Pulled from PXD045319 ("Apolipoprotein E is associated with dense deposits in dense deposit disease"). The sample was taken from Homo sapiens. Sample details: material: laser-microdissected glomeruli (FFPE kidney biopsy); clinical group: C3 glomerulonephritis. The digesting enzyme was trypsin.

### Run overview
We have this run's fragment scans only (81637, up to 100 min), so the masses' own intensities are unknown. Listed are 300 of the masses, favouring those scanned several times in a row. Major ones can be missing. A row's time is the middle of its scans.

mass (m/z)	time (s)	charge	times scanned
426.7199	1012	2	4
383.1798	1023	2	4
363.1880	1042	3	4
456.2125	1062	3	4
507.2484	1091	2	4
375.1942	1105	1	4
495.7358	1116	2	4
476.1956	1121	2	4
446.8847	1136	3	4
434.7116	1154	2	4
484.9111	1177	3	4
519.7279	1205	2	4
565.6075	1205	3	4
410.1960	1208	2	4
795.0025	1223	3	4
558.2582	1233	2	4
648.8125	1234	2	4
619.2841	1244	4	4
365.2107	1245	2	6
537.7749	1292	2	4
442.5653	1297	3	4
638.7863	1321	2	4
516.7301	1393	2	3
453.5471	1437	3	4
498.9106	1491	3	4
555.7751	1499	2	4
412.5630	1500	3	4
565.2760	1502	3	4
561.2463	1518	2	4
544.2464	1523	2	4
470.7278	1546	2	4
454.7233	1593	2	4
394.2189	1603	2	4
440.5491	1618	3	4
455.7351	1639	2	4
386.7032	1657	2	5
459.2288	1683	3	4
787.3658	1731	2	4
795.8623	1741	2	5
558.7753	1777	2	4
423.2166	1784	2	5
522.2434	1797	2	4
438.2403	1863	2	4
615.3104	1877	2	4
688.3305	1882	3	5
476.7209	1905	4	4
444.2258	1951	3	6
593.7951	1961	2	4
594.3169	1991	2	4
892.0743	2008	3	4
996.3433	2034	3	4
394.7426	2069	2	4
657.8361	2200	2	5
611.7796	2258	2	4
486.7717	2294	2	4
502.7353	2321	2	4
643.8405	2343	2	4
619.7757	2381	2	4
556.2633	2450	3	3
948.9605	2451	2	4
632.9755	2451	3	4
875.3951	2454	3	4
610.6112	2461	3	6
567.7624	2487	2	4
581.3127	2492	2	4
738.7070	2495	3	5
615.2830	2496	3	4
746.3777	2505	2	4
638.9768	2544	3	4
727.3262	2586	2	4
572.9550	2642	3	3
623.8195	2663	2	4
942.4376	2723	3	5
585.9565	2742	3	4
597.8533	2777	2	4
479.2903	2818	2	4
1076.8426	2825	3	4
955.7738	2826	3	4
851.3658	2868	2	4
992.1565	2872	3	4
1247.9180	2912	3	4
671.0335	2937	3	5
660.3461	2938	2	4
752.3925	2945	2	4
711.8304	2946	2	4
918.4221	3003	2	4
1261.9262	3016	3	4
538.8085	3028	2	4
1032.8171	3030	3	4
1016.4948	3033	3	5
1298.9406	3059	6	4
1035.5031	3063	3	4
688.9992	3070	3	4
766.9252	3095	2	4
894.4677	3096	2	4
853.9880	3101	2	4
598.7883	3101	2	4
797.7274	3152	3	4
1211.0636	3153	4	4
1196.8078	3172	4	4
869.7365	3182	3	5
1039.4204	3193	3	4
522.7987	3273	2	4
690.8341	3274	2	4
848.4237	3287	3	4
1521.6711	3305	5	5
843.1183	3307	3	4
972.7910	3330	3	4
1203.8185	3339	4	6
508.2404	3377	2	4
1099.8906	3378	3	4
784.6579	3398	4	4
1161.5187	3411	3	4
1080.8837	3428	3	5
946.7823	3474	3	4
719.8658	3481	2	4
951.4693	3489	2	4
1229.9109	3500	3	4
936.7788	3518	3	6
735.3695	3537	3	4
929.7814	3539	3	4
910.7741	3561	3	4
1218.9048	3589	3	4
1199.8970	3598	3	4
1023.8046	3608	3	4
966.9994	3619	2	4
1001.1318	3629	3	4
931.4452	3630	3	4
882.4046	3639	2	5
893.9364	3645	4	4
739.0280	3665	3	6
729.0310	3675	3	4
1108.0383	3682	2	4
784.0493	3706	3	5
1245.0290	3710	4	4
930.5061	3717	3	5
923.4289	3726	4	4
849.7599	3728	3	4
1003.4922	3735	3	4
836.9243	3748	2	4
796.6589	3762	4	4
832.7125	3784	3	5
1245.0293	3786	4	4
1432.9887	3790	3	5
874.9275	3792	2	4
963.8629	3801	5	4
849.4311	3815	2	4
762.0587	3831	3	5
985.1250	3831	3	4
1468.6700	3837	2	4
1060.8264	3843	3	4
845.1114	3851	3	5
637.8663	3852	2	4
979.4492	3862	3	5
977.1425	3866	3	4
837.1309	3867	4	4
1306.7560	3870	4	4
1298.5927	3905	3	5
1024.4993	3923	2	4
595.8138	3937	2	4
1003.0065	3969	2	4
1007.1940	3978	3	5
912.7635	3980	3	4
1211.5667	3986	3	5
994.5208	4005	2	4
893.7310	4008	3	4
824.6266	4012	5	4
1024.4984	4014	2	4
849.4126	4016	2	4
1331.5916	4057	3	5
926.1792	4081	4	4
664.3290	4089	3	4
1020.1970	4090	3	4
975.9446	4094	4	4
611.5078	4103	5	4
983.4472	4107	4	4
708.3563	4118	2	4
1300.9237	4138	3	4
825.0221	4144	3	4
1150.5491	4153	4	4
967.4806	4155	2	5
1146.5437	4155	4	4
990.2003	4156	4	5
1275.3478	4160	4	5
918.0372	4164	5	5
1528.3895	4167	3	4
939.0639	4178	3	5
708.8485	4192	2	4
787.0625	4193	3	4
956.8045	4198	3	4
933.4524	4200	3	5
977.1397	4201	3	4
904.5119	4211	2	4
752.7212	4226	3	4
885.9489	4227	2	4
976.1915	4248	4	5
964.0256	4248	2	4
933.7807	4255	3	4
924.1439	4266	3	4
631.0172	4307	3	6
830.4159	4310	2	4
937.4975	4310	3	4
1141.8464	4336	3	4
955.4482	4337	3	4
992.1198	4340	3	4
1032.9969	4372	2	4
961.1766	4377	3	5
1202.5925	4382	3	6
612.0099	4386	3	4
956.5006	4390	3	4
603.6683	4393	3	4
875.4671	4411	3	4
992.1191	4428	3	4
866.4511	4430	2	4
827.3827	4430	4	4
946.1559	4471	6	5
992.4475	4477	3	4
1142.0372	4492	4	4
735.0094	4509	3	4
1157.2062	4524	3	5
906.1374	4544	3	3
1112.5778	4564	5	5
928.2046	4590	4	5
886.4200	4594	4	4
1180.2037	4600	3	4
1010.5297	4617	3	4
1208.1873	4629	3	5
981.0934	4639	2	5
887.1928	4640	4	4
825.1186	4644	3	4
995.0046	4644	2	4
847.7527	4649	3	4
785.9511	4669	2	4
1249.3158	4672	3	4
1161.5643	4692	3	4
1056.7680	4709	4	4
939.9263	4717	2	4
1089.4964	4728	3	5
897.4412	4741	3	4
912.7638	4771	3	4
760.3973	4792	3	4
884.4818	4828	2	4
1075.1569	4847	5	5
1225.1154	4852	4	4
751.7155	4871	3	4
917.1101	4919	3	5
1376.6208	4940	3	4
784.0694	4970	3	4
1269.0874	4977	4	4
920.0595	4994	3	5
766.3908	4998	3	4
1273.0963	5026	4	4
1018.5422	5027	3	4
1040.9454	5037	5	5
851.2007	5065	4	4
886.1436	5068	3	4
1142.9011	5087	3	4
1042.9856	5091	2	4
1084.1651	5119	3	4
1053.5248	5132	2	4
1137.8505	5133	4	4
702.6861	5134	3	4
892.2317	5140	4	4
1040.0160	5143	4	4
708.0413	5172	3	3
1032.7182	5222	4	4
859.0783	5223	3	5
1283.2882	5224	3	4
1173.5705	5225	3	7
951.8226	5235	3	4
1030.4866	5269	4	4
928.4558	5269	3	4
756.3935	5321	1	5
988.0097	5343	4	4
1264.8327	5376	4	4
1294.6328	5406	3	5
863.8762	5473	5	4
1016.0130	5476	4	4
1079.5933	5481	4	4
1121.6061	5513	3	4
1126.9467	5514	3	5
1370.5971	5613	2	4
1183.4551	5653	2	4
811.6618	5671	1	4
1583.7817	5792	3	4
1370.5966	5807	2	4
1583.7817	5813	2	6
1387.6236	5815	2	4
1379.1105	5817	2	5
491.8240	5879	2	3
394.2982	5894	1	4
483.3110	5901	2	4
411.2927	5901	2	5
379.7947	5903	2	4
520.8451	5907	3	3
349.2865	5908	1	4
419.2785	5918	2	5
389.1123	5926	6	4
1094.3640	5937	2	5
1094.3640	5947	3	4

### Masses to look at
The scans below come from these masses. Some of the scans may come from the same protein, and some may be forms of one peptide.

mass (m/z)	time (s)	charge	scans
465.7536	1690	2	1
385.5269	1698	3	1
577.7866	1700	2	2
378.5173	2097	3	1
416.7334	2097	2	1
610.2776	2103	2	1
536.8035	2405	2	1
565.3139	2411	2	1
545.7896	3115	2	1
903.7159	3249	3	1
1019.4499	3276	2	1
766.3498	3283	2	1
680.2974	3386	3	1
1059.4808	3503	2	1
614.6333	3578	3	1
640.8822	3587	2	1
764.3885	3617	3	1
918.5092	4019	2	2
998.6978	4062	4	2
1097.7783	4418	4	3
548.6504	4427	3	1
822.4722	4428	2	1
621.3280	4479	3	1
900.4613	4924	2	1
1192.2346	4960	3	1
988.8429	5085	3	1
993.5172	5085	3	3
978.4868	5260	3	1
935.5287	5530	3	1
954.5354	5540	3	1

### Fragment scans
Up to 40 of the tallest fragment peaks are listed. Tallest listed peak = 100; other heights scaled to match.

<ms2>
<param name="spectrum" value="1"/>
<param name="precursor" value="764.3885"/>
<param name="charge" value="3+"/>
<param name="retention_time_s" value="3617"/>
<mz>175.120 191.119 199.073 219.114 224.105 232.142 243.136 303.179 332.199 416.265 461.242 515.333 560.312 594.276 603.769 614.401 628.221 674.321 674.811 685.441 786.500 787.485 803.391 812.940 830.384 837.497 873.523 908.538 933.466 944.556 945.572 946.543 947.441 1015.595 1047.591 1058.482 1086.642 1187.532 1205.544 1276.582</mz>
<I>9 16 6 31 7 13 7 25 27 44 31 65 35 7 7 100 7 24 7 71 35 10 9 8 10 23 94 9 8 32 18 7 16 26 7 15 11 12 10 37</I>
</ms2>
Sequence: AFLEVNEEGSEAAASTAVVIAGR
ID confidence: 99%
Assigned peaks: 175.120 is y1 | 191.119 is a2 | 219.114 is b2 | 232.142 is y2 | 243.136 is int. LE | 303.179 is y3 | 332.199 is b3 | 416.265 is y4 | 461.242 is b4 | 515.333 is y5 | 560.312 is b5 | 614.401 is y6 | 685.441 is y7 | 803.391 is b7 | 873.523 is y9 | 944.556 is y10 | 1015.595 is y11 | 1058.482 is b10-H2O | 1086.642 is y12 | 1187.532 is b11-H2O | 1205.544 is b11 | 1276.582 is b12

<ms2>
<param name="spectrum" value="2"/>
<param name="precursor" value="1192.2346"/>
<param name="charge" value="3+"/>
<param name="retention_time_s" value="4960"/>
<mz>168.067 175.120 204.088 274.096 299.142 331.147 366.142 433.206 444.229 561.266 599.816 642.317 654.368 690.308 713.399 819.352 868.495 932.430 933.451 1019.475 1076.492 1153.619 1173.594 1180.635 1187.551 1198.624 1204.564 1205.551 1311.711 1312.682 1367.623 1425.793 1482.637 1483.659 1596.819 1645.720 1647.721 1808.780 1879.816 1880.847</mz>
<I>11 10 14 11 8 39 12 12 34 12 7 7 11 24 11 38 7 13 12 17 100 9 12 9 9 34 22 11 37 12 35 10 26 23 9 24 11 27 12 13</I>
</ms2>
Sequence: C(+57.02)GILPISQESLLLGDVAYYDYQGSLEEQEER
ID confidence: 99%
Assigned peaks: 175.120 is y1 | 331.147 is b3 | 433.206 is y3 | 444.229 is b4 | 561.266 is y4 | 642.317 is int. PISQES | 654.368 is b6 | 690.308 is y5 | 819.352 is y6 | 932.430 is y7 | 1019.475 is y8 | 1076.492 is y9 | 1198.624 is b11 | 1204.564 is y10 | 1311.711 is b12 | 1367.623 is y11 | 1482.637 is y12 | 1596.819 is b15 | 1645.720 is y13 | 1808.780 is y14 | 1879.816 is y15

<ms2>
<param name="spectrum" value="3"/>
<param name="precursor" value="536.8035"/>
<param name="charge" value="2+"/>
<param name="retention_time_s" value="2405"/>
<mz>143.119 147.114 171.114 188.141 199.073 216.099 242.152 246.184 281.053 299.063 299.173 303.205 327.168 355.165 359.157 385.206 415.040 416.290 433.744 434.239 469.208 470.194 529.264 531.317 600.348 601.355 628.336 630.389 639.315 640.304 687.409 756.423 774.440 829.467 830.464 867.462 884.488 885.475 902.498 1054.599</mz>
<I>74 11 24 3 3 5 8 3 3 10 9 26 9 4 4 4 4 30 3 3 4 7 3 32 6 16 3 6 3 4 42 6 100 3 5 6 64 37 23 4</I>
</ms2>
Sequence: GLQSGVDIGVK
ID confidence: 99%
Assigned peaks: 143.119 is a2 | 147.114 is y1 | 171.114 is b2 | 216.099 is int. QS | 242.152 is int. LQ | 246.184 is y2 | 299.173 is b3 | 303.205 is y3 | 359.157 is int. SGVD | 416.290 is y4 | 531.317 is y5 | 630.389 is y6 | 639.315 is b7-H2O | 640.304 is b7-NH3 | 687.409 is y7 | 756.423 is y8-H2O | 774.440 is y8 | 884.488 is y9-H2O | 885.475 is y9-NH3 | 902.498 is y9

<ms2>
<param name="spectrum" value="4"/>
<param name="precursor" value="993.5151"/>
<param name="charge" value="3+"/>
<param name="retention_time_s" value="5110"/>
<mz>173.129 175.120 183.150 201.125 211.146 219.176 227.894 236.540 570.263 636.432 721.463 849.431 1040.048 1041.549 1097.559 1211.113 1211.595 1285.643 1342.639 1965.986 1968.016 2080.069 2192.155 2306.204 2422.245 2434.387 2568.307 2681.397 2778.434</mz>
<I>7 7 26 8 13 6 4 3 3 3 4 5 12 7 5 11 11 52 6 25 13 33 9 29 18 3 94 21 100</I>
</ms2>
Sequence: VTPIFDNIISQGVLK(+14.02)EDVFSFYYNR
ID confidence: 25%
Alternative assignments: VTPIFDNIISQGVLKE(+14.02)DVFSFYYNR (5%); none of these (70%)
Assigned peaks (top candidate): 173.129 is a2 | 175.120 is y1 | 183.150 is int. PI-CO | 201.125 is b2 | 211.146 is int. PI | 1040.048 is y17^2 | 1211.113 is y20^2 | 1965.986 is y16 | 2192.155 is y18 | 2306.204 is y19 | 2568.307 is y21 | 2681.397 is y22 | 2778.434 is y23

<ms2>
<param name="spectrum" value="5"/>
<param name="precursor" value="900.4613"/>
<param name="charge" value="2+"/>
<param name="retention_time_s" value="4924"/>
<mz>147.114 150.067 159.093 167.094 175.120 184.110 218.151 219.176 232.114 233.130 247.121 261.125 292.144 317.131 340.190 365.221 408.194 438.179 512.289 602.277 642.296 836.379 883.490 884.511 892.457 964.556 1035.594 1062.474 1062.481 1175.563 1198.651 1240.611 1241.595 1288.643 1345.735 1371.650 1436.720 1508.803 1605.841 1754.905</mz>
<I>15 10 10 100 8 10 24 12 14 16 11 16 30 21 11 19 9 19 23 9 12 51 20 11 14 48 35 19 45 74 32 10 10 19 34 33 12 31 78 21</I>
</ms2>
Sequence: none found

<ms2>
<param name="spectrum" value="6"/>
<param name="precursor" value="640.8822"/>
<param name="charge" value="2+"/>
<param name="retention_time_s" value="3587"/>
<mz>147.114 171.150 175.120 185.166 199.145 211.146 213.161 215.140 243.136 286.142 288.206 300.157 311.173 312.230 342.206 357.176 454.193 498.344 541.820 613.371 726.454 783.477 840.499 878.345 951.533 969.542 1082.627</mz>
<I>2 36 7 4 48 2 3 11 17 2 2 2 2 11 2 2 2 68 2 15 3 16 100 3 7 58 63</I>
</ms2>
Sequence: VVLEGGIDPILR
ID confidence: 99%
Assigned peaks: 171.150 is a2 | 175.120 is y1 | 185.166 is int. VL-CO | 199.145 is b2 | 211.146 is int. PI | 213.161 is int. VL | 215.140 is int. LE-CO | 243.136 is int. LE | 286.142 is int. GID | 288.206 is y2 | 300.157 is int. LEG | 312.230 is b3 | 342.206 is int. VLE | 357.176 is int. LEGG | 498.344 is y4 | 541.820 is y10^2 | 613.371 is y5 | 726.454 is y6 | 783.477 is y7 | 840.499 is y8 | 951.533 is y9-H2O | 969.542 is y9 | 1082.627 is y10

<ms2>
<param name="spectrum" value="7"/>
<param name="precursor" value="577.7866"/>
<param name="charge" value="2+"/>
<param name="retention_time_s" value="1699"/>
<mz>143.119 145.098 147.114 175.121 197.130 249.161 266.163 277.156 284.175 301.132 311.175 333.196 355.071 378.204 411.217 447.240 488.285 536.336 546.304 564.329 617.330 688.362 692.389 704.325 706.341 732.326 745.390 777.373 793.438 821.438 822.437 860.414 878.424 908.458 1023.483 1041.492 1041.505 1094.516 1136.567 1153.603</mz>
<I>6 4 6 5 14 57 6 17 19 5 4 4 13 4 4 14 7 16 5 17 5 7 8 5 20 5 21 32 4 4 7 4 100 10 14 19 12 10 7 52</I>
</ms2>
Sequence: LYTAC(+57.02)VYHK
ID confidence: 99%
Assigned peaks: 147.114 is y1 | 249.161 is a2 | 266.163 is y2-H2O | 277.156 is b2 | 284.175 is y2 | 301.132 is int. YH | 378.204 is b3 | 447.240 is y3 | 546.304 is y4 | 706.341 is y5 | 777.373 is y6 | 860.414 is y7-H2O | 878.424 is y7 | 1023.483 is y8-H2O | 1041.492 is y8

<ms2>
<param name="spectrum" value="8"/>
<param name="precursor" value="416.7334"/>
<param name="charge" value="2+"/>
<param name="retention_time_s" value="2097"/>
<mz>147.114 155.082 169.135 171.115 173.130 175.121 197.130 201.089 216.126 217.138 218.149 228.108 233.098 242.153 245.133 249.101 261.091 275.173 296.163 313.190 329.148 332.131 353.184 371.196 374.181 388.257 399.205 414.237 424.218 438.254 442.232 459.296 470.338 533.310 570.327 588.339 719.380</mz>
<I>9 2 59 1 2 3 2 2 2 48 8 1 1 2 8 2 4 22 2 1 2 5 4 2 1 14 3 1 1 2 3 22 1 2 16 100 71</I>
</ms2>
Sequence: LMEALGAK
ID confidence: 99%
Assigned peaks: 147.114 is y1 | 171.115 is int. LG | 201.089 is int. EA | 217.138 is a2 | 218.149 is y2 | 233.098 is int. ME-CO | 242.153 is int. ALG | 245.133 is b2 | 261.091 is int. ME | 275.173 is y3 | 313.190 is int. ALGA | 332.131 is int. MEA | 371.196 is int. EALG | 374.181 is b3 | 388.257 is y4 | 459.296 is y5 | 570.327 is y6-H2O | 588.339 is y6 | 719.380 is y7

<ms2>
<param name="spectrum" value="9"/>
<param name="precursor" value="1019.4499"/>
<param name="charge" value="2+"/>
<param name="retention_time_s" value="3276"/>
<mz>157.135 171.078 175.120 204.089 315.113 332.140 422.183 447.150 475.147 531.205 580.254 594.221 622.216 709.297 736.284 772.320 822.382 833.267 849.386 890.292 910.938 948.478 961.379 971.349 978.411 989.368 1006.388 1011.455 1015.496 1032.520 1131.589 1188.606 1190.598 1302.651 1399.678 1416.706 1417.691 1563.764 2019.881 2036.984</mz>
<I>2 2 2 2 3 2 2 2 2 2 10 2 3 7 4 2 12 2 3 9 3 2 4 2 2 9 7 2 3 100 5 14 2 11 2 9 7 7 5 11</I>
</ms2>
Sequence: C(+57.02)GPC(+57.02)FNNGVPILEGTSC(+57.02)R
ID confidence: 99%
Assigned peaks: 175.120 is y1 | 315.113 is b3 | 422.183 is y3 | 447.150 is a4 | 475.147 is b4 | 580.254 is y5 | 594.221 is a5 | 622.216 is b5 | 709.297 is y6 | 822.382 is y7 | 833.267 is b7-NH3 | 890.292 is b8-NH3 | 910.938 is y16^2 | 989.368 is b9-NH3 | 1006.388 is b9 | 1015.496 is y9-NH3 | 1032.520 is y9 | 1131.589 is y10 | 1188.606 is y11 | 1302.651 is y12 | 1399.678 is y13-NH3 | 1416.706 is y13 | 1563.764 is y14

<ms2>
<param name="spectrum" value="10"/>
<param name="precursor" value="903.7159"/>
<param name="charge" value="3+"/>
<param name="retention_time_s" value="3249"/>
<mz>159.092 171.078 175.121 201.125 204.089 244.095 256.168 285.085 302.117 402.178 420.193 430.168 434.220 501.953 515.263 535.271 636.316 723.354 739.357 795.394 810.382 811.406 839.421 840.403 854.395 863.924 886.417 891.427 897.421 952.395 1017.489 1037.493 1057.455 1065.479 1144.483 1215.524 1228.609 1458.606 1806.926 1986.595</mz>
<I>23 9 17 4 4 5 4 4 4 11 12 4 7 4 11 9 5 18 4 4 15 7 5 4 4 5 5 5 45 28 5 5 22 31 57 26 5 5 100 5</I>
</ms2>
Sequence: (+57.02)-FGGTIC(+57.02)SGDIWDQASC(+57.02)SSSTTC(+57.02)VR
ID confidence: 70%
Alternative assignments: none of these (30%)
Assigned peaks: 159.092 is imm W | 175.121 is y1 | 244.095 is int. DQ | 302.117 is int. WD | 402.178 is b4-H2O | 420.193 is b4 | 434.220 is y3 | 515.263 is b5-H2O | 535.271 is y4 | 636.316 is y5 | 723.354 is y6 | 810.382 is y7 | 897.421 is y8 | 952.395 is b9 | 1057.455 is y9 | 1065.479 is b10 | 1144.483 is y10 | 1215.524 is y11 | 1458.606 is y13

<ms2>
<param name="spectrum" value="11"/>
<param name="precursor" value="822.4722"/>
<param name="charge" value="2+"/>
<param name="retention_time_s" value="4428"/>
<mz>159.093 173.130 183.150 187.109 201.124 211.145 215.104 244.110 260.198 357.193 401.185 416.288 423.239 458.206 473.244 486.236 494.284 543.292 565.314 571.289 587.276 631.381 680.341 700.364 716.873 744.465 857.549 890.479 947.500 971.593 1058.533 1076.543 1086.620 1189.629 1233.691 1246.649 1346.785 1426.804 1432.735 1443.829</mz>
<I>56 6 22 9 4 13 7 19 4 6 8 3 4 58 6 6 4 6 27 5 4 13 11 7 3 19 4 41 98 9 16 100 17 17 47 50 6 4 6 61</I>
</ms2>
Sequence: VTPIFDNIISQGVLK
ID confidence: 99%
Assigned peaks: 173.130 is a2 | 201.124 is b2 | 260.198 is y2 | 416.288 is y4 | 473.244 is int. PIFD | 631.381 is y6 | 744.465 is y7 | 857.549 is y8 | 971.593 is y9 | 1086.620 is y10 | 1233.691 is y11 | 1346.785 is y12 | 1426.804 is y13-NH3 | 1443.829 is y13

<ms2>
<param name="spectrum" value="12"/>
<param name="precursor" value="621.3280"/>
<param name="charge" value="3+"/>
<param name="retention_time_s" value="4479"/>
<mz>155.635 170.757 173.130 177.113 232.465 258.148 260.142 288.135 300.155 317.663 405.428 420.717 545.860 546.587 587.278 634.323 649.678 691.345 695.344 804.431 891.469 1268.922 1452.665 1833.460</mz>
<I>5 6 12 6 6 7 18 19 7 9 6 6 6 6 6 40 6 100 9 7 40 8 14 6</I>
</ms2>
Sequence: TWIEGLTGLSIGPDFQK
ID confidence: 90%
Assigned peaks: 258.148 is y2-NH3 | 260.142 is a2 | 288.135 is b2 | 300.155 is int. IEG | 317.663 is y5^2 | 587.278 is b5 | 634.323 is y5 | 691.345 is y6 | 804.431 is y7 | 891.469 is y8

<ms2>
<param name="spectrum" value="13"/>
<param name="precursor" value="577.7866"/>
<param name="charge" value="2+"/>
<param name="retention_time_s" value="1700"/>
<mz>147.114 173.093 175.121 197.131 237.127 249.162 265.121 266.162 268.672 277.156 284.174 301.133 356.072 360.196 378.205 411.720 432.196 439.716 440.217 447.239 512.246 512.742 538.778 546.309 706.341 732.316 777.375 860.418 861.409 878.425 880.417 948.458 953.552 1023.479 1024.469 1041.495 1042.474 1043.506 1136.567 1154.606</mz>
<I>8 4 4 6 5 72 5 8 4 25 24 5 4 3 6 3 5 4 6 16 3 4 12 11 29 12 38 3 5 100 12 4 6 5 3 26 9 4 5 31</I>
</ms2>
The same precursor as scan 7 and at about the same time. Recurring here: scan 7's y1, y2, y3, y4, y5, y6, y7 and y8.
Sequence: LYTAC(+57.02)VYHK
ID confidence: 99%
Assigned peaks: 147.114 is y1 | 173.093 is int. TA | 237.127 is int. YT-CO | 249.162 is a2 | 265.121 is int. YT | 266.162 is y2-H2O | 277.156 is b2 | 284.174 is y2 | 301.133 is int. YH | 360.196 is b3-H2O | 378.205 is b3 | 432.196 is int. TAC(+57.02)V | 439.716 is y7^2 | 447.239 is y3 | 512.246 is y8-H2O^2 | 512.742 is y8-NH3^2 | 546.309 is y4 | 706.341 is y5 | 777.375 is y6 | 860.418 is y7-H2O | 878.425 is y7 | 1023.479 is y8-H2O | 1024.469 is y8-NH3 | 1041.495 is y8

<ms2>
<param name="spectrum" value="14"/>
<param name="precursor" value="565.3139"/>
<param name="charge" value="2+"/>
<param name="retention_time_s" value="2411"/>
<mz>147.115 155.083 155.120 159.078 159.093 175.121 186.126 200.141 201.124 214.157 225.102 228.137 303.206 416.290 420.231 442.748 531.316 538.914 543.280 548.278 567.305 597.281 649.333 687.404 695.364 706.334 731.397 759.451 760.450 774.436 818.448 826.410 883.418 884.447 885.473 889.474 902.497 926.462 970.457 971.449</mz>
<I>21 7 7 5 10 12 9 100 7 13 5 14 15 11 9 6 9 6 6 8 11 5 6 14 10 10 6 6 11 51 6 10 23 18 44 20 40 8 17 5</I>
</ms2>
Relative to scan 3, the neutral mass is about 57.02 Da heavier. Shared peaks include scan 3's y1, y3, y4, y5, y7, y8 and y9. Shifted by that mass: that scan's b2 to 228.137.
Sequence: (+57.02)-GLQSGVDIGVK
ID confidence: 65%
Alternative assignments: none of these (35%)
Assigned peaks: 147.115 is y1 | 200.141 is a2 | 228.137 is b2 | 303.206 is y3 | 416.290 is y4 | 442.748 is y9-H2O^2 | 531.316 is y5 | 687.404 is y7 | 774.436 is y8 | 884.447 is b9 | 885.473 is y9-NH3 | 902.497 is y9

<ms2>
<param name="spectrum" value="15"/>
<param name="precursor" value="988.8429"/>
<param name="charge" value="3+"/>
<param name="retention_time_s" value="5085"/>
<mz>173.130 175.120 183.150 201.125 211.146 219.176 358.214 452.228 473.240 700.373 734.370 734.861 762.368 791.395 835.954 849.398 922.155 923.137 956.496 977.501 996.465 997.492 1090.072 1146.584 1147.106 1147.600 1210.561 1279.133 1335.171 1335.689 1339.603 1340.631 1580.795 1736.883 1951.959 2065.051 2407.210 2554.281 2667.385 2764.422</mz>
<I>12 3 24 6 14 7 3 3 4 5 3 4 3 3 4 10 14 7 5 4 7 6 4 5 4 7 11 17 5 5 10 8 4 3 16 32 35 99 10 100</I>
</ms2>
Relative to scan 11, this peptide measures about 1320.58 Da heavier. Recurring here: that scan's b2. Shifted by that mass: scan 11's y2 to 1580.795 (y12 here), y4 to 1736.883 (y14 here), y6 to 1951.959 (y16 here), y7 to 2065.051 (y17 here), y10 to 2407.210 (y20 here).
Sequence: VTPIFDNIISQGVLKEDVFSFYYNR
ID confidence: 99%
Assigned peaks: 173.130 is a2 | 175.120 is y1 | 183.150 is int. PI-CO | 201.125 is b2 | 211.146 is int. PI | 358.214 is int. PIF | 452.228 is y3 | 473.240 is int. PIFD | 700.373 is int. PIFDNI | 762.368 is y5 | 849.398 is y6 | 996.465 is y7 | 1146.584 is y19^2 | 1210.561 is y9 | 1339.603 is y10 | 1580.795 is y12 | 1736.883 is y14 | 1951.959 is y16 | 2065.051 is y17 | 2407.210 is y20 | 2554.281 is y21 | 2667.385 is y22 | 2764.422 is y23

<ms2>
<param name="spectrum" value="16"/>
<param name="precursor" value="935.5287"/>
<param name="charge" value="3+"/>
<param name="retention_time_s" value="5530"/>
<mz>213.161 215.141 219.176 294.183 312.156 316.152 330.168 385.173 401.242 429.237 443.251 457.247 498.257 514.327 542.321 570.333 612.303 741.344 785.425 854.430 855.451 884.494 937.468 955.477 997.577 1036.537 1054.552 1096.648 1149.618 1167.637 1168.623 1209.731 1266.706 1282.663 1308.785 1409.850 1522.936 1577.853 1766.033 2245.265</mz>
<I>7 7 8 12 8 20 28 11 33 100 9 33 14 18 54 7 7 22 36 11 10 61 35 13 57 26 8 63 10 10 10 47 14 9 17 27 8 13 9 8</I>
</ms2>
Sequence: ITDVIPSEAINELTVLVLVNTIYFK
ID confidence: 99%
Assigned peaks: 213.161 is int. VI | 215.141 is b2 | 294.183 is y2 | 312.156 is b3-H2O | 316.152 is int. TDV | 330.168 is b3 | 385.173 is int. PSEA | 401.242 is a4 | 429.237 is b4 | 443.251 is int. ELTV | 457.247 is y3 | 498.257 is int. PSEAI | 514.327 is a5 | 542.321 is b5 | 570.333 is y4 | 612.303 is int. PSEAIN | 785.425 is y6 | 855.451 is b8 | 884.494 is y7 | 997.577 is y8 | 1096.648 is y9 | 1209.731 is y10 | 1282.663 is b12 | 1409.850 is y12 | 1522.936 is y13 | 1577.853 is b15-H2O | 1766.033 is y15 | 2245.265 is y20-H2O

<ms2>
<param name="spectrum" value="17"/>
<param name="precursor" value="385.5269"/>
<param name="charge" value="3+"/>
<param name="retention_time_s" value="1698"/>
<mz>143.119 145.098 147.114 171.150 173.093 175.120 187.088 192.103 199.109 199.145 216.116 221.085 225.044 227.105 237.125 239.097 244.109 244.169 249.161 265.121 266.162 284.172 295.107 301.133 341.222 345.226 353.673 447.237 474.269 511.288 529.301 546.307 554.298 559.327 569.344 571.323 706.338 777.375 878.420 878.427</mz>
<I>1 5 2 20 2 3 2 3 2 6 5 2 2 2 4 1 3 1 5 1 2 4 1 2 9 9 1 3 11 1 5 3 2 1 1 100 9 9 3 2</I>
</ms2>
The same neutral mass as scan 7, at another charge and at about the same time. The peaks in common include that scan's y1, y2, y3, y4, y5, y6 and y7.
Sequence: LYTAC(+57.02)VYHK
ID confidence: 99%
Assigned peaks: 147.114 is y1 | 249.161 is a2 | 266.162 is y2-H2O | 284.172 is y2 | 353.673 is y5^2 | 447.237 is y3 | 546.307 is y4 | 706.338 is y5 | 777.375 is y6 | 878.420 is y7

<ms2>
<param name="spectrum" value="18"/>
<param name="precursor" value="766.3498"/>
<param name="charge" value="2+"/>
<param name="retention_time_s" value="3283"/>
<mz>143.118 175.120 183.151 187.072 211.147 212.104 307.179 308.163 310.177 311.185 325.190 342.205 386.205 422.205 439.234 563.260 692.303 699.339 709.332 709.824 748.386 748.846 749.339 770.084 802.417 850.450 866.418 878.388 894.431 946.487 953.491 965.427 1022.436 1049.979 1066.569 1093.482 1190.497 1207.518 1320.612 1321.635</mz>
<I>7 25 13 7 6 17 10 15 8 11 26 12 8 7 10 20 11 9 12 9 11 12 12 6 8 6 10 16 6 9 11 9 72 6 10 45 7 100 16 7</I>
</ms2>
Sequence: NPLNAGSWEWSDR
ID confidence: 99%
Assigned peaks: 175.120 is y1 | 183.151 is int. PL-CO | 211.147 is int. PL | 212.104 is b2 | 307.179 is b3-H2O | 308.163 is b3-NH3 | 325.190 is b3 | 422.205 is b4-NH3 | 439.234 is b4 | 563.260 is y4 | 692.303 is y5 | 709.332 is y12^2 | 878.388 is y6 | 965.427 is y7 | 1022.436 is y8 | 1093.482 is y9 | 1190.497 is y10-NH3 | 1207.518 is y10 | 1320.612 is y11

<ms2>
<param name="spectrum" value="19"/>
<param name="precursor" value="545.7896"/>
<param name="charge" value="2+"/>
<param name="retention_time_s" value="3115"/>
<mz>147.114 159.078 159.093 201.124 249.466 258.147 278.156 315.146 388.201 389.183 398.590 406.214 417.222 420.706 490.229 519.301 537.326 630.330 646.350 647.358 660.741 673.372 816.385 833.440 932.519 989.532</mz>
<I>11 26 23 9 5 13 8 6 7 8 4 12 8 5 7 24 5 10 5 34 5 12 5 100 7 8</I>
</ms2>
Sequence: TGVWQIQMK
ID confidence: 99%
Assigned peaks: 147.114 is y1 | 159.078 is b2 | 159.093 is imm W | 258.147 is b3 | 278.156 is y2 | 315.146 is int. WQ | 388.201 is y3-H2O | 389.183 is y3-NH3 | 406.214 is y3 | 417.222 is y6^2 | 519.301 is y4 | 630.330 is y5-NH3 | 647.358 is y5 | 833.440 is y6 | 932.519 is y7 | 989.532 is y8

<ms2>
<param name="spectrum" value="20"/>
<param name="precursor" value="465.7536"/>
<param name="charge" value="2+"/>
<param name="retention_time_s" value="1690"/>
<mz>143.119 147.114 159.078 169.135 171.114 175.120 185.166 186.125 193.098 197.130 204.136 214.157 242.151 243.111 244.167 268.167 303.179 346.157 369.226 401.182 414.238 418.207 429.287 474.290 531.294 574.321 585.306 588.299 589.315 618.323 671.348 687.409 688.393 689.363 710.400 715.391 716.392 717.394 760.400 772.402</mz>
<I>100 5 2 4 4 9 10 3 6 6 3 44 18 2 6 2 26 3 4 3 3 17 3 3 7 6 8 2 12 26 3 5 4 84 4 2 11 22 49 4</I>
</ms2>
Sequence: VAAAAATEAR
ID confidence: 90%
Assigned peaks: 143.119 is a2 | 171.114 is b2 | 175.120 is y1 | 214.157 is a3 | 242.151 is b3 | 618.323 is y6 | 671.348 is y7-H2O | 689.363 is y7 | 760.400 is y8

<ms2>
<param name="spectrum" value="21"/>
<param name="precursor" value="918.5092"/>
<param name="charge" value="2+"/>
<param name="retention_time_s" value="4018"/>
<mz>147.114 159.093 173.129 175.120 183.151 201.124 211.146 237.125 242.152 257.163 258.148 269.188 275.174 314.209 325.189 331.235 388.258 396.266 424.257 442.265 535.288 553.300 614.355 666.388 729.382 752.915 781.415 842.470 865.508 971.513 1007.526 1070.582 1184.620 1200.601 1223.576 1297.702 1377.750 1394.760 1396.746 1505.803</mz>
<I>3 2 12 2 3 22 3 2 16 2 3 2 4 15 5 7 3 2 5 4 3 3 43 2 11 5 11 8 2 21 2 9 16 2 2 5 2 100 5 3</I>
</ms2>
Sequence: none found

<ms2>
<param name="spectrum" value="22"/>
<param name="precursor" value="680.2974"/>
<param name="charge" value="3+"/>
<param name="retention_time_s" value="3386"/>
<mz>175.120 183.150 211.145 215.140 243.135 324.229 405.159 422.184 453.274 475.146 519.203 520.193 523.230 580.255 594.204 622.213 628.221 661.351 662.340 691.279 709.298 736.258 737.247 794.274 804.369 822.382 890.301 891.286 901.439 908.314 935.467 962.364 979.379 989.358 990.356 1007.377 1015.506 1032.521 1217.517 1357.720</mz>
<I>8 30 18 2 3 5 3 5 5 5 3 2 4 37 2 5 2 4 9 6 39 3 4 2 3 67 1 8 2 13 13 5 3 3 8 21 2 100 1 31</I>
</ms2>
Against scan 9, this peptide measures about 0.99 Da heavier. Shared peaks include that scan's b4, b5, y1, y3, y5, y6, y7 and y9. Shifted by that mass: scan 9's b9 to 1007.377.
Sequence: C(+57.02)GPC(+57.02)FNN(+0.98)GVPILEGTSC(+57.02)R
ID confidence: 85%
Alternative assignments: C(+57.02)GPC(+57.02)FN(+0.98)NGVPILEGTSC(+57.02)R (15%)
Assigned peaks (top candidate): 175.120 is y1 | 183.150 is int. PI-CO | 211.145 is int. PI | 215.140 is int. LE-CO | 243.135 is int. LE | 324.229 is int. PIL | 405.159 is y3-NH3 | 422.184 is y3 | 453.274 is int. PILE | 475.146 is b4 | 519.203 is int. PC(+57.02)FN | 523.230 is y4 | 580.255 is y5 | 622.213 is b5 | 709.298 is y6 | 736.258 is b6 | 804.369 is y7-H2O | 822.382 is y7 | 890.301 is b8-H2O | 891.286 is b8-NH3 | 908.314 is b8 | 935.467 is y8 | 979.379 is a9 | 989.358 is b9-H2O | 990.356 is b9-NH3 | 1007.377 is b9 | 1032.521 is y9 | 1217.517 is b11

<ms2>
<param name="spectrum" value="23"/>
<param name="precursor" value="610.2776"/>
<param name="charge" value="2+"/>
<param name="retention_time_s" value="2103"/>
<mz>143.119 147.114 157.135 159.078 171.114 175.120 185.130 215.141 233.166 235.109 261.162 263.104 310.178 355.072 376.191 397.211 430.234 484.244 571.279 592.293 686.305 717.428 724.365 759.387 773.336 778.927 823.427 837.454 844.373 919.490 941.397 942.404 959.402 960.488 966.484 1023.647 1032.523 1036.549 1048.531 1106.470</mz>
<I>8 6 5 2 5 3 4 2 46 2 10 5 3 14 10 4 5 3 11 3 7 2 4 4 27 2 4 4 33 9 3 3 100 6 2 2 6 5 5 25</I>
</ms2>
Sequence: LFDASDSSSYK
ID confidence: 99%
Assigned peaks: 147.114 is y1 | 159.078 is int. AS | 233.166 is a2 | 235.109 is int. FD-CO | 261.162 is b2 | 263.104 is int. FD | 310.178 is y2 | 376.191 is b3 | 397.211 is y3 | 484.244 is y4 | 571.279 is y5 | 686.305 is y6 | 773.336 is y7 | 844.373 is y8 | 941.397 is y9-H2O | 942.404 is y9-H2O iso1 | 959.402 is y9 | 1106.470 is y10

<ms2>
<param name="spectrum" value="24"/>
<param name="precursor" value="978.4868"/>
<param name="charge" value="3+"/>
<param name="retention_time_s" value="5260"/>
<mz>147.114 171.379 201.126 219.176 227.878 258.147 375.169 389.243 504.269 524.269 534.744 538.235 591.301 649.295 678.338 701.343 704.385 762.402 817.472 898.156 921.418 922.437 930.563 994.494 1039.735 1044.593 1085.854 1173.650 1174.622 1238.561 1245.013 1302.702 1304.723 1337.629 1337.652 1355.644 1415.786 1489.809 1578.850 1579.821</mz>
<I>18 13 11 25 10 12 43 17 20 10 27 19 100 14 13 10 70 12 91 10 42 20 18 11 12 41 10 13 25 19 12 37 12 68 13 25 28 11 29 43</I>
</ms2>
Sequence: NPYYPATNFSTVYLEENILISDLEK
ID confidence: 99%
Assigned peaks: 147.114 is y1 | 201.126 is int. TV | 258.147 is y2-H2O | 375.169 is b3 | 389.243 is y3 | 504.269 is y4 | 538.235 is b4 | 591.301 is y5 | 704.385 is y6 | 817.472 is y7 | 921.418 is b8 | 930.563 is y8 | 1044.593 is y9 | 1173.650 is y10 | 1238.561 is b11-H2O | 1302.702 is y11 | 1337.629 is b12-H2O | 1355.644 is b12 | 1415.786 is y12 | 1578.850 is y13

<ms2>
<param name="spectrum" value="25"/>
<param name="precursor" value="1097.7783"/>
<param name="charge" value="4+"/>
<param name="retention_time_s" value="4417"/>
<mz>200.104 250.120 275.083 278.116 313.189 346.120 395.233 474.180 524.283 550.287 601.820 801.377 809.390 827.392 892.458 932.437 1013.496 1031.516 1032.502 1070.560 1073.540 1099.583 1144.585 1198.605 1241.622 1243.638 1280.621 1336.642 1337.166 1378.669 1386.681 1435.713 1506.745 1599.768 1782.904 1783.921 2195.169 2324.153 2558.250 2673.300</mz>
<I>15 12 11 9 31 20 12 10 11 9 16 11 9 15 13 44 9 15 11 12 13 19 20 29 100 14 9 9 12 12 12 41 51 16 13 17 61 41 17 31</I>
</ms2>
Sequence: QALVEFEDVLGAC(+57.02)NAVNYAADNQIYIAGHPAFVNYSTSQK
ID confidence: 90%
Assigned peaks: 200.104 is b2 | 250.120 is int. NY-CO | 275.083 is int. C(+57.02)N | 278.116 is int. NY | 313.189 is b3 | 346.120 is int. AC(+57.02)N | 395.233 is b4-NH3 | 524.283 is b5-NH3 | 550.287 is y5 | 809.390 is y7-H2O | 827.392 is y7 | 932.437 is b8 | 1013.496 is b9-H2O | 1031.516 is b9 | 1073.540 is y9 | 1144.585 is b10 | 1241.622 is y11 | 1336.642 is y24^2 | 1378.669 is y12 | 1435.713 is y13 | 1506.745 is y14 | 1599.768 is b15-H2O | 1782.904 is y16 | 1783.921 is y16 iso1 | 2324.153 is y21 | 2558.250 is y23

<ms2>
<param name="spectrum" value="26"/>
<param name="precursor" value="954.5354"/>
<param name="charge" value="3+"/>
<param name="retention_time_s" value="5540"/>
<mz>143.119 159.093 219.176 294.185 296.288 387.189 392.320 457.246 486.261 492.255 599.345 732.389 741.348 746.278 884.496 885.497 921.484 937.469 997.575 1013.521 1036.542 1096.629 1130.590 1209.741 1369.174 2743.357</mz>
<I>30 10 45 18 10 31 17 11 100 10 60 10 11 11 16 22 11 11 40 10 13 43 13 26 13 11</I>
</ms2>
Sequence: (+57.02)-ITDVIPSEAINELTVLVLVNTIYFK
ID confidence: 40%
Alternative assignments: none of these (60%)
Assigned peaks: 143.119 is a1 | 294.185 is y2 | 387.189 is b3 | 457.246 is y3 | 486.261 is b4 | 599.345 is b5 | 884.496 is y7 | 997.575 is y8 | 1096.629 is y9 | 1209.741 is y10

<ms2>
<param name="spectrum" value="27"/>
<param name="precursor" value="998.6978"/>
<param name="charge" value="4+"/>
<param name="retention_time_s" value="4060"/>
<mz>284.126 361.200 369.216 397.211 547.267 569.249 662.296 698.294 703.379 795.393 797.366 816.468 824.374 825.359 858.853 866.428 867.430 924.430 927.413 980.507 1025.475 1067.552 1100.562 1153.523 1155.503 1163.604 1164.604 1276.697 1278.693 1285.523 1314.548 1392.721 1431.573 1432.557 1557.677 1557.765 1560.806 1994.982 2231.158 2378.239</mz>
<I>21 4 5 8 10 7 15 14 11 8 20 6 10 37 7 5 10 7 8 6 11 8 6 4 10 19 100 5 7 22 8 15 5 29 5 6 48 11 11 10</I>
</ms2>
Sequence: AALGYNILTQEDAQSVYDASYYGGQC(+57.02)ETVYNGEWR
ID confidence: 60%
Alternative assignments: none of these (40%)
Assigned peaks: 361.200 is y2 | 547.267 is y4 | 703.379 is b7 | 816.468 is b8 | 824.374 is y6 | 1153.523 is y9 | 1557.765 is b15-H2O
Likely interfering peptide: SHC(+57.02)IAEVENDEM(+15.99)PADLPSLAADFVESK/3 at m/z 997.45, with 569.249 is b5 | 698.294 is b6 | 795.393 is y7 | 797.366 is b7 | 866.428 is y8 | 1163.604 is y11

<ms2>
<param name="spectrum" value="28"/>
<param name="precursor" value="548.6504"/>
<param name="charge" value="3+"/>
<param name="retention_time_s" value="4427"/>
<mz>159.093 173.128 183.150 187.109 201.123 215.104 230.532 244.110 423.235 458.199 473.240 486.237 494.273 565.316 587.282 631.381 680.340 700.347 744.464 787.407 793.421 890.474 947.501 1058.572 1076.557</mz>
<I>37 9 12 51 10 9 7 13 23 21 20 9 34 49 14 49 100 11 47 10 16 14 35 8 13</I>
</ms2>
The same neutral mass as scan 11, in a different charge state and at about the same time. The peaks in common include scan 11's b2, y6 and y7.
Sequence: VTPIFDNIISQGVLK
ID confidence: 90%
Assigned peaks: 173.128 is a2 | 201.123 is b2 | 631.381 is y6 | 744.464 is y7 | 787.407 is b7
Likely interfering peptide: DVWGIEGPIDAAFTR/3 at m/z 549.61, with 215.104 is b2 | 423.235 is y3 | 494.273 is y4 | 680.340 is y6 | 793.421 is y7 | 890.474 is y8 | 947.501 is y9

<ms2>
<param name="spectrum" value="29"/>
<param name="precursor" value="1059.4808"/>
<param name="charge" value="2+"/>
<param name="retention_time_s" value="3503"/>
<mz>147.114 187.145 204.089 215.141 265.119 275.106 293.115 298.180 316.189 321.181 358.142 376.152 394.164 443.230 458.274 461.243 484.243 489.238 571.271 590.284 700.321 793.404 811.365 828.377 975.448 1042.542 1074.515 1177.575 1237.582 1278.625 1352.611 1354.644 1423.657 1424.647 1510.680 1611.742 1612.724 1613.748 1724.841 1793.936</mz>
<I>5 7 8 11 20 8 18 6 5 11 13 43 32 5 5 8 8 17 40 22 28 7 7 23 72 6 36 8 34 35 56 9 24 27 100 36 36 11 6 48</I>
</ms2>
Sequence: EYTLTSADYVFQESYSSK
ID confidence: 99%
Assigned peaks: 147.114 is y1 | 187.145 is int. TL-CO | 215.141 is int. TL | 265.119 is a2 | 275.106 is b2-H2O | 293.115 is b2 | 298.180 is int. TLT-H2O | 316.189 is int. TLT | 321.181 is y3 | 376.152 is b3-H2O | 394.164 is b3 | 484.243 is y4 | 489.238 is b4-H2O | 571.271 is y5 | 590.284 is b5-H2O | 700.321 is y6 | 828.377 is y7 | 975.448 is y8 | 1074.515 is y9 | 1237.582 is y10 | 1352.611 is y11 | 1423.657 is y12 | 1510.680 is y13 | 1611.742 is y14

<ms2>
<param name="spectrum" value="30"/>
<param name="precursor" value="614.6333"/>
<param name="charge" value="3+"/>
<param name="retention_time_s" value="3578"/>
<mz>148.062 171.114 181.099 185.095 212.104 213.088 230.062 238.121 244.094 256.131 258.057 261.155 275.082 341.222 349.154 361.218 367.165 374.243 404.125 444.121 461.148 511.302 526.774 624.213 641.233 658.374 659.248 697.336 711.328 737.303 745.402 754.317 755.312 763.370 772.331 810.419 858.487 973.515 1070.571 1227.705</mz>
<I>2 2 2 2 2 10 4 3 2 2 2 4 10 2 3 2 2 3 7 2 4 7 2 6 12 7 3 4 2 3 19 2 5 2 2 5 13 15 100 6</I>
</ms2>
Sequence: C(+57.02)NEGPTLPDISFHLGGK
ID confidence: 99%
Assigned peaks: 171.114 is int. LG | 213.088 is int. PD | 238.121 is int. GPT-H2O | 244.094 is int. NE | 256.131 is int. GPT | 258.057 is b2-NH3 | 261.155 is y3 | 275.082 is b2 | 374.243 is y4 | 404.125 is b3 | 444.121 is b4-NH3 | 461.148 is b4 | 511.302 is y5 | 641.233 is b6-H2O | 658.374 is y6 | 659.248 is b6 | 697.336 is int. PDISFH | 745.402 is y7 | 754.317 is b7-H2O | 755.312 is b7-NH3 | 772.331 is b7 | 858.487 is y8 | 973.515 is y9 | 1070.571 is y10

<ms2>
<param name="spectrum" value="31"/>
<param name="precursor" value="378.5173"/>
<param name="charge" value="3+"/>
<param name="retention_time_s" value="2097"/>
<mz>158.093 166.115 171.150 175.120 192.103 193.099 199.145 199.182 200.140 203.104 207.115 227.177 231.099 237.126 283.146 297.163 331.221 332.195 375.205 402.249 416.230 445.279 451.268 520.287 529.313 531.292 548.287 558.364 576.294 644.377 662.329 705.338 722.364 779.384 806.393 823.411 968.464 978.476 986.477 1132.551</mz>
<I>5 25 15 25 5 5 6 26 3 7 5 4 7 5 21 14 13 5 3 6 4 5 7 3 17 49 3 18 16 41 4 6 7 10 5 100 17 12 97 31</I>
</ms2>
Sequence: FYTEFDRR
ID confidence: 99%
Assigned peaks: 158.093 is y1-NH3 | 166.115 is y2^2 | 175.120 is y1 | 203.104 is int. TE-CO | 231.099 is int. TE | 283.146 is a2 | 297.163 is y4^2 | 331.221 is y2 | 576.294 is y4-NH3 | 705.338 is y5-NH3 | 722.364 is y5 | 823.411 is y6 | 968.464 is y7-H2O | 986.477 is y7

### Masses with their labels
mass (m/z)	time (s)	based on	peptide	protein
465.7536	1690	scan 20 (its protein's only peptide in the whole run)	VAAAAATEAR	ATRN (rests on one peptide)
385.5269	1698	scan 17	LYTAC(+57.02)VYHK	REN
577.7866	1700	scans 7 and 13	LYTAC(+57.02)VYHK	REN
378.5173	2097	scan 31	FYTEFDRR	REN
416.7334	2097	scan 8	LMEALGAK	REN
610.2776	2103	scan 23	LFDASDSSSYK	REN
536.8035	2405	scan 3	GLQSGVDIGVK	CNN2
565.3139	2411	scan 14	(+57.02)-GLQSGVDIGVK (uncertain)	CNN2, if the peptide is right
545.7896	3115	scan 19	TGVWQIQMK	REN
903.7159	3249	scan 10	(+57.02)-FGGTIC(+57.02)SGDIWDQASC(+57.02)SSSTTC(+57.02)VR (uncertain)	C8A, if the peptide is right
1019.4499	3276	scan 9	C(+57.02)GPC(+57.02)FNNGVPILEGTSC(+57.02)R	C8A
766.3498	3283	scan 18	NPLNAGSWEWSDR	PLA2R1
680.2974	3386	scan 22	C(+57.02)GPC(+57.02)FNN(+0.98)GVPILEGTSC(+57.02)R (site uncertain)	C8A
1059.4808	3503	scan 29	EYTLTSADYVFQESYSSK	REN
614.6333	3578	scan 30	C(+57.02)NEGPTLPDISFHLGGK	REN
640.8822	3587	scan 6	VVLEGGIDPILR	MPO
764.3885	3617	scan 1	AFLEVNEEGSEAAASTAVVIAGR	SERPINC1
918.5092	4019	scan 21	unknown	-
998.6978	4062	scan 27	AALGYNILTQEDAQSVYDASYYGGQC(+57.02)ETVYNGEWR (uncertain)	C8A, if the peptide is right
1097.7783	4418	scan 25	QALVEFEDVLGAC(+57.02)NAVNYAADNQIYIAGHPAFVNYSTSQK	HNRNPL
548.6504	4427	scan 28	VTPIFDNIISQGVLK	REN
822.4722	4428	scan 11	VTPIFDNIISQGVLK	REN
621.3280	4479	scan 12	TWIEGLTGLSIGPDFQK	CNN2
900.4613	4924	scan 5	unknown	-
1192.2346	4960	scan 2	C(+57.02)GILPISQESLLLGDVAYYDYQGSLEEQEER	ADD3
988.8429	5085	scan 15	VTPIFDNIISQGVLKEDVFSFYYNR	REN
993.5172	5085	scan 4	VTPIFDNIISQGVLK(+14.02)EDVFSFYYNR (only a guess)	REN, if the peptide is right
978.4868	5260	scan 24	NPYYPATNFSTVYLEENILISDLEK	PLA2R1
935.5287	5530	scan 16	ITDVIPSEAINELTVLVLVNTIYFK	SERPINC1
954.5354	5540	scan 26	(+57.02)-ITDVIPSEAINELTVLVLVNTIYFK (only a guess)	SERPINC1, if the peptide is right

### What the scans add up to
- Scans 1 and 16: 2 peptides of Antithrombin-III (SERPINC1, P01008). These scans cover residues 230-254 and 403-425 of its 464 residues. Scan 26 may belong here too.
- Scans 3 and 12: 2 peptides of Calponin-2 (CNN2, Q99439). These scans cover residues 36-52 and 135-145 of its 309 residues. Scan 14 may belong here too.
- Scans 7, 8, 11, 13, 15, 17, 19, 23, 28, 29, 30 and 31: 9 peptides of Renin (REN, P00797). These scans cover residues 120-139, 206-230, 264-272, 308-315, 325-359 and 389-396 of its 406 residues. Scan 4 may belong here too.
- Scans 18 and 24: 2 peptides of Secretory phospholipase A2 receptor (PLA2R1, Q13018). These scans cover residues 742-754 and 1436-1460 of its 1463 residues.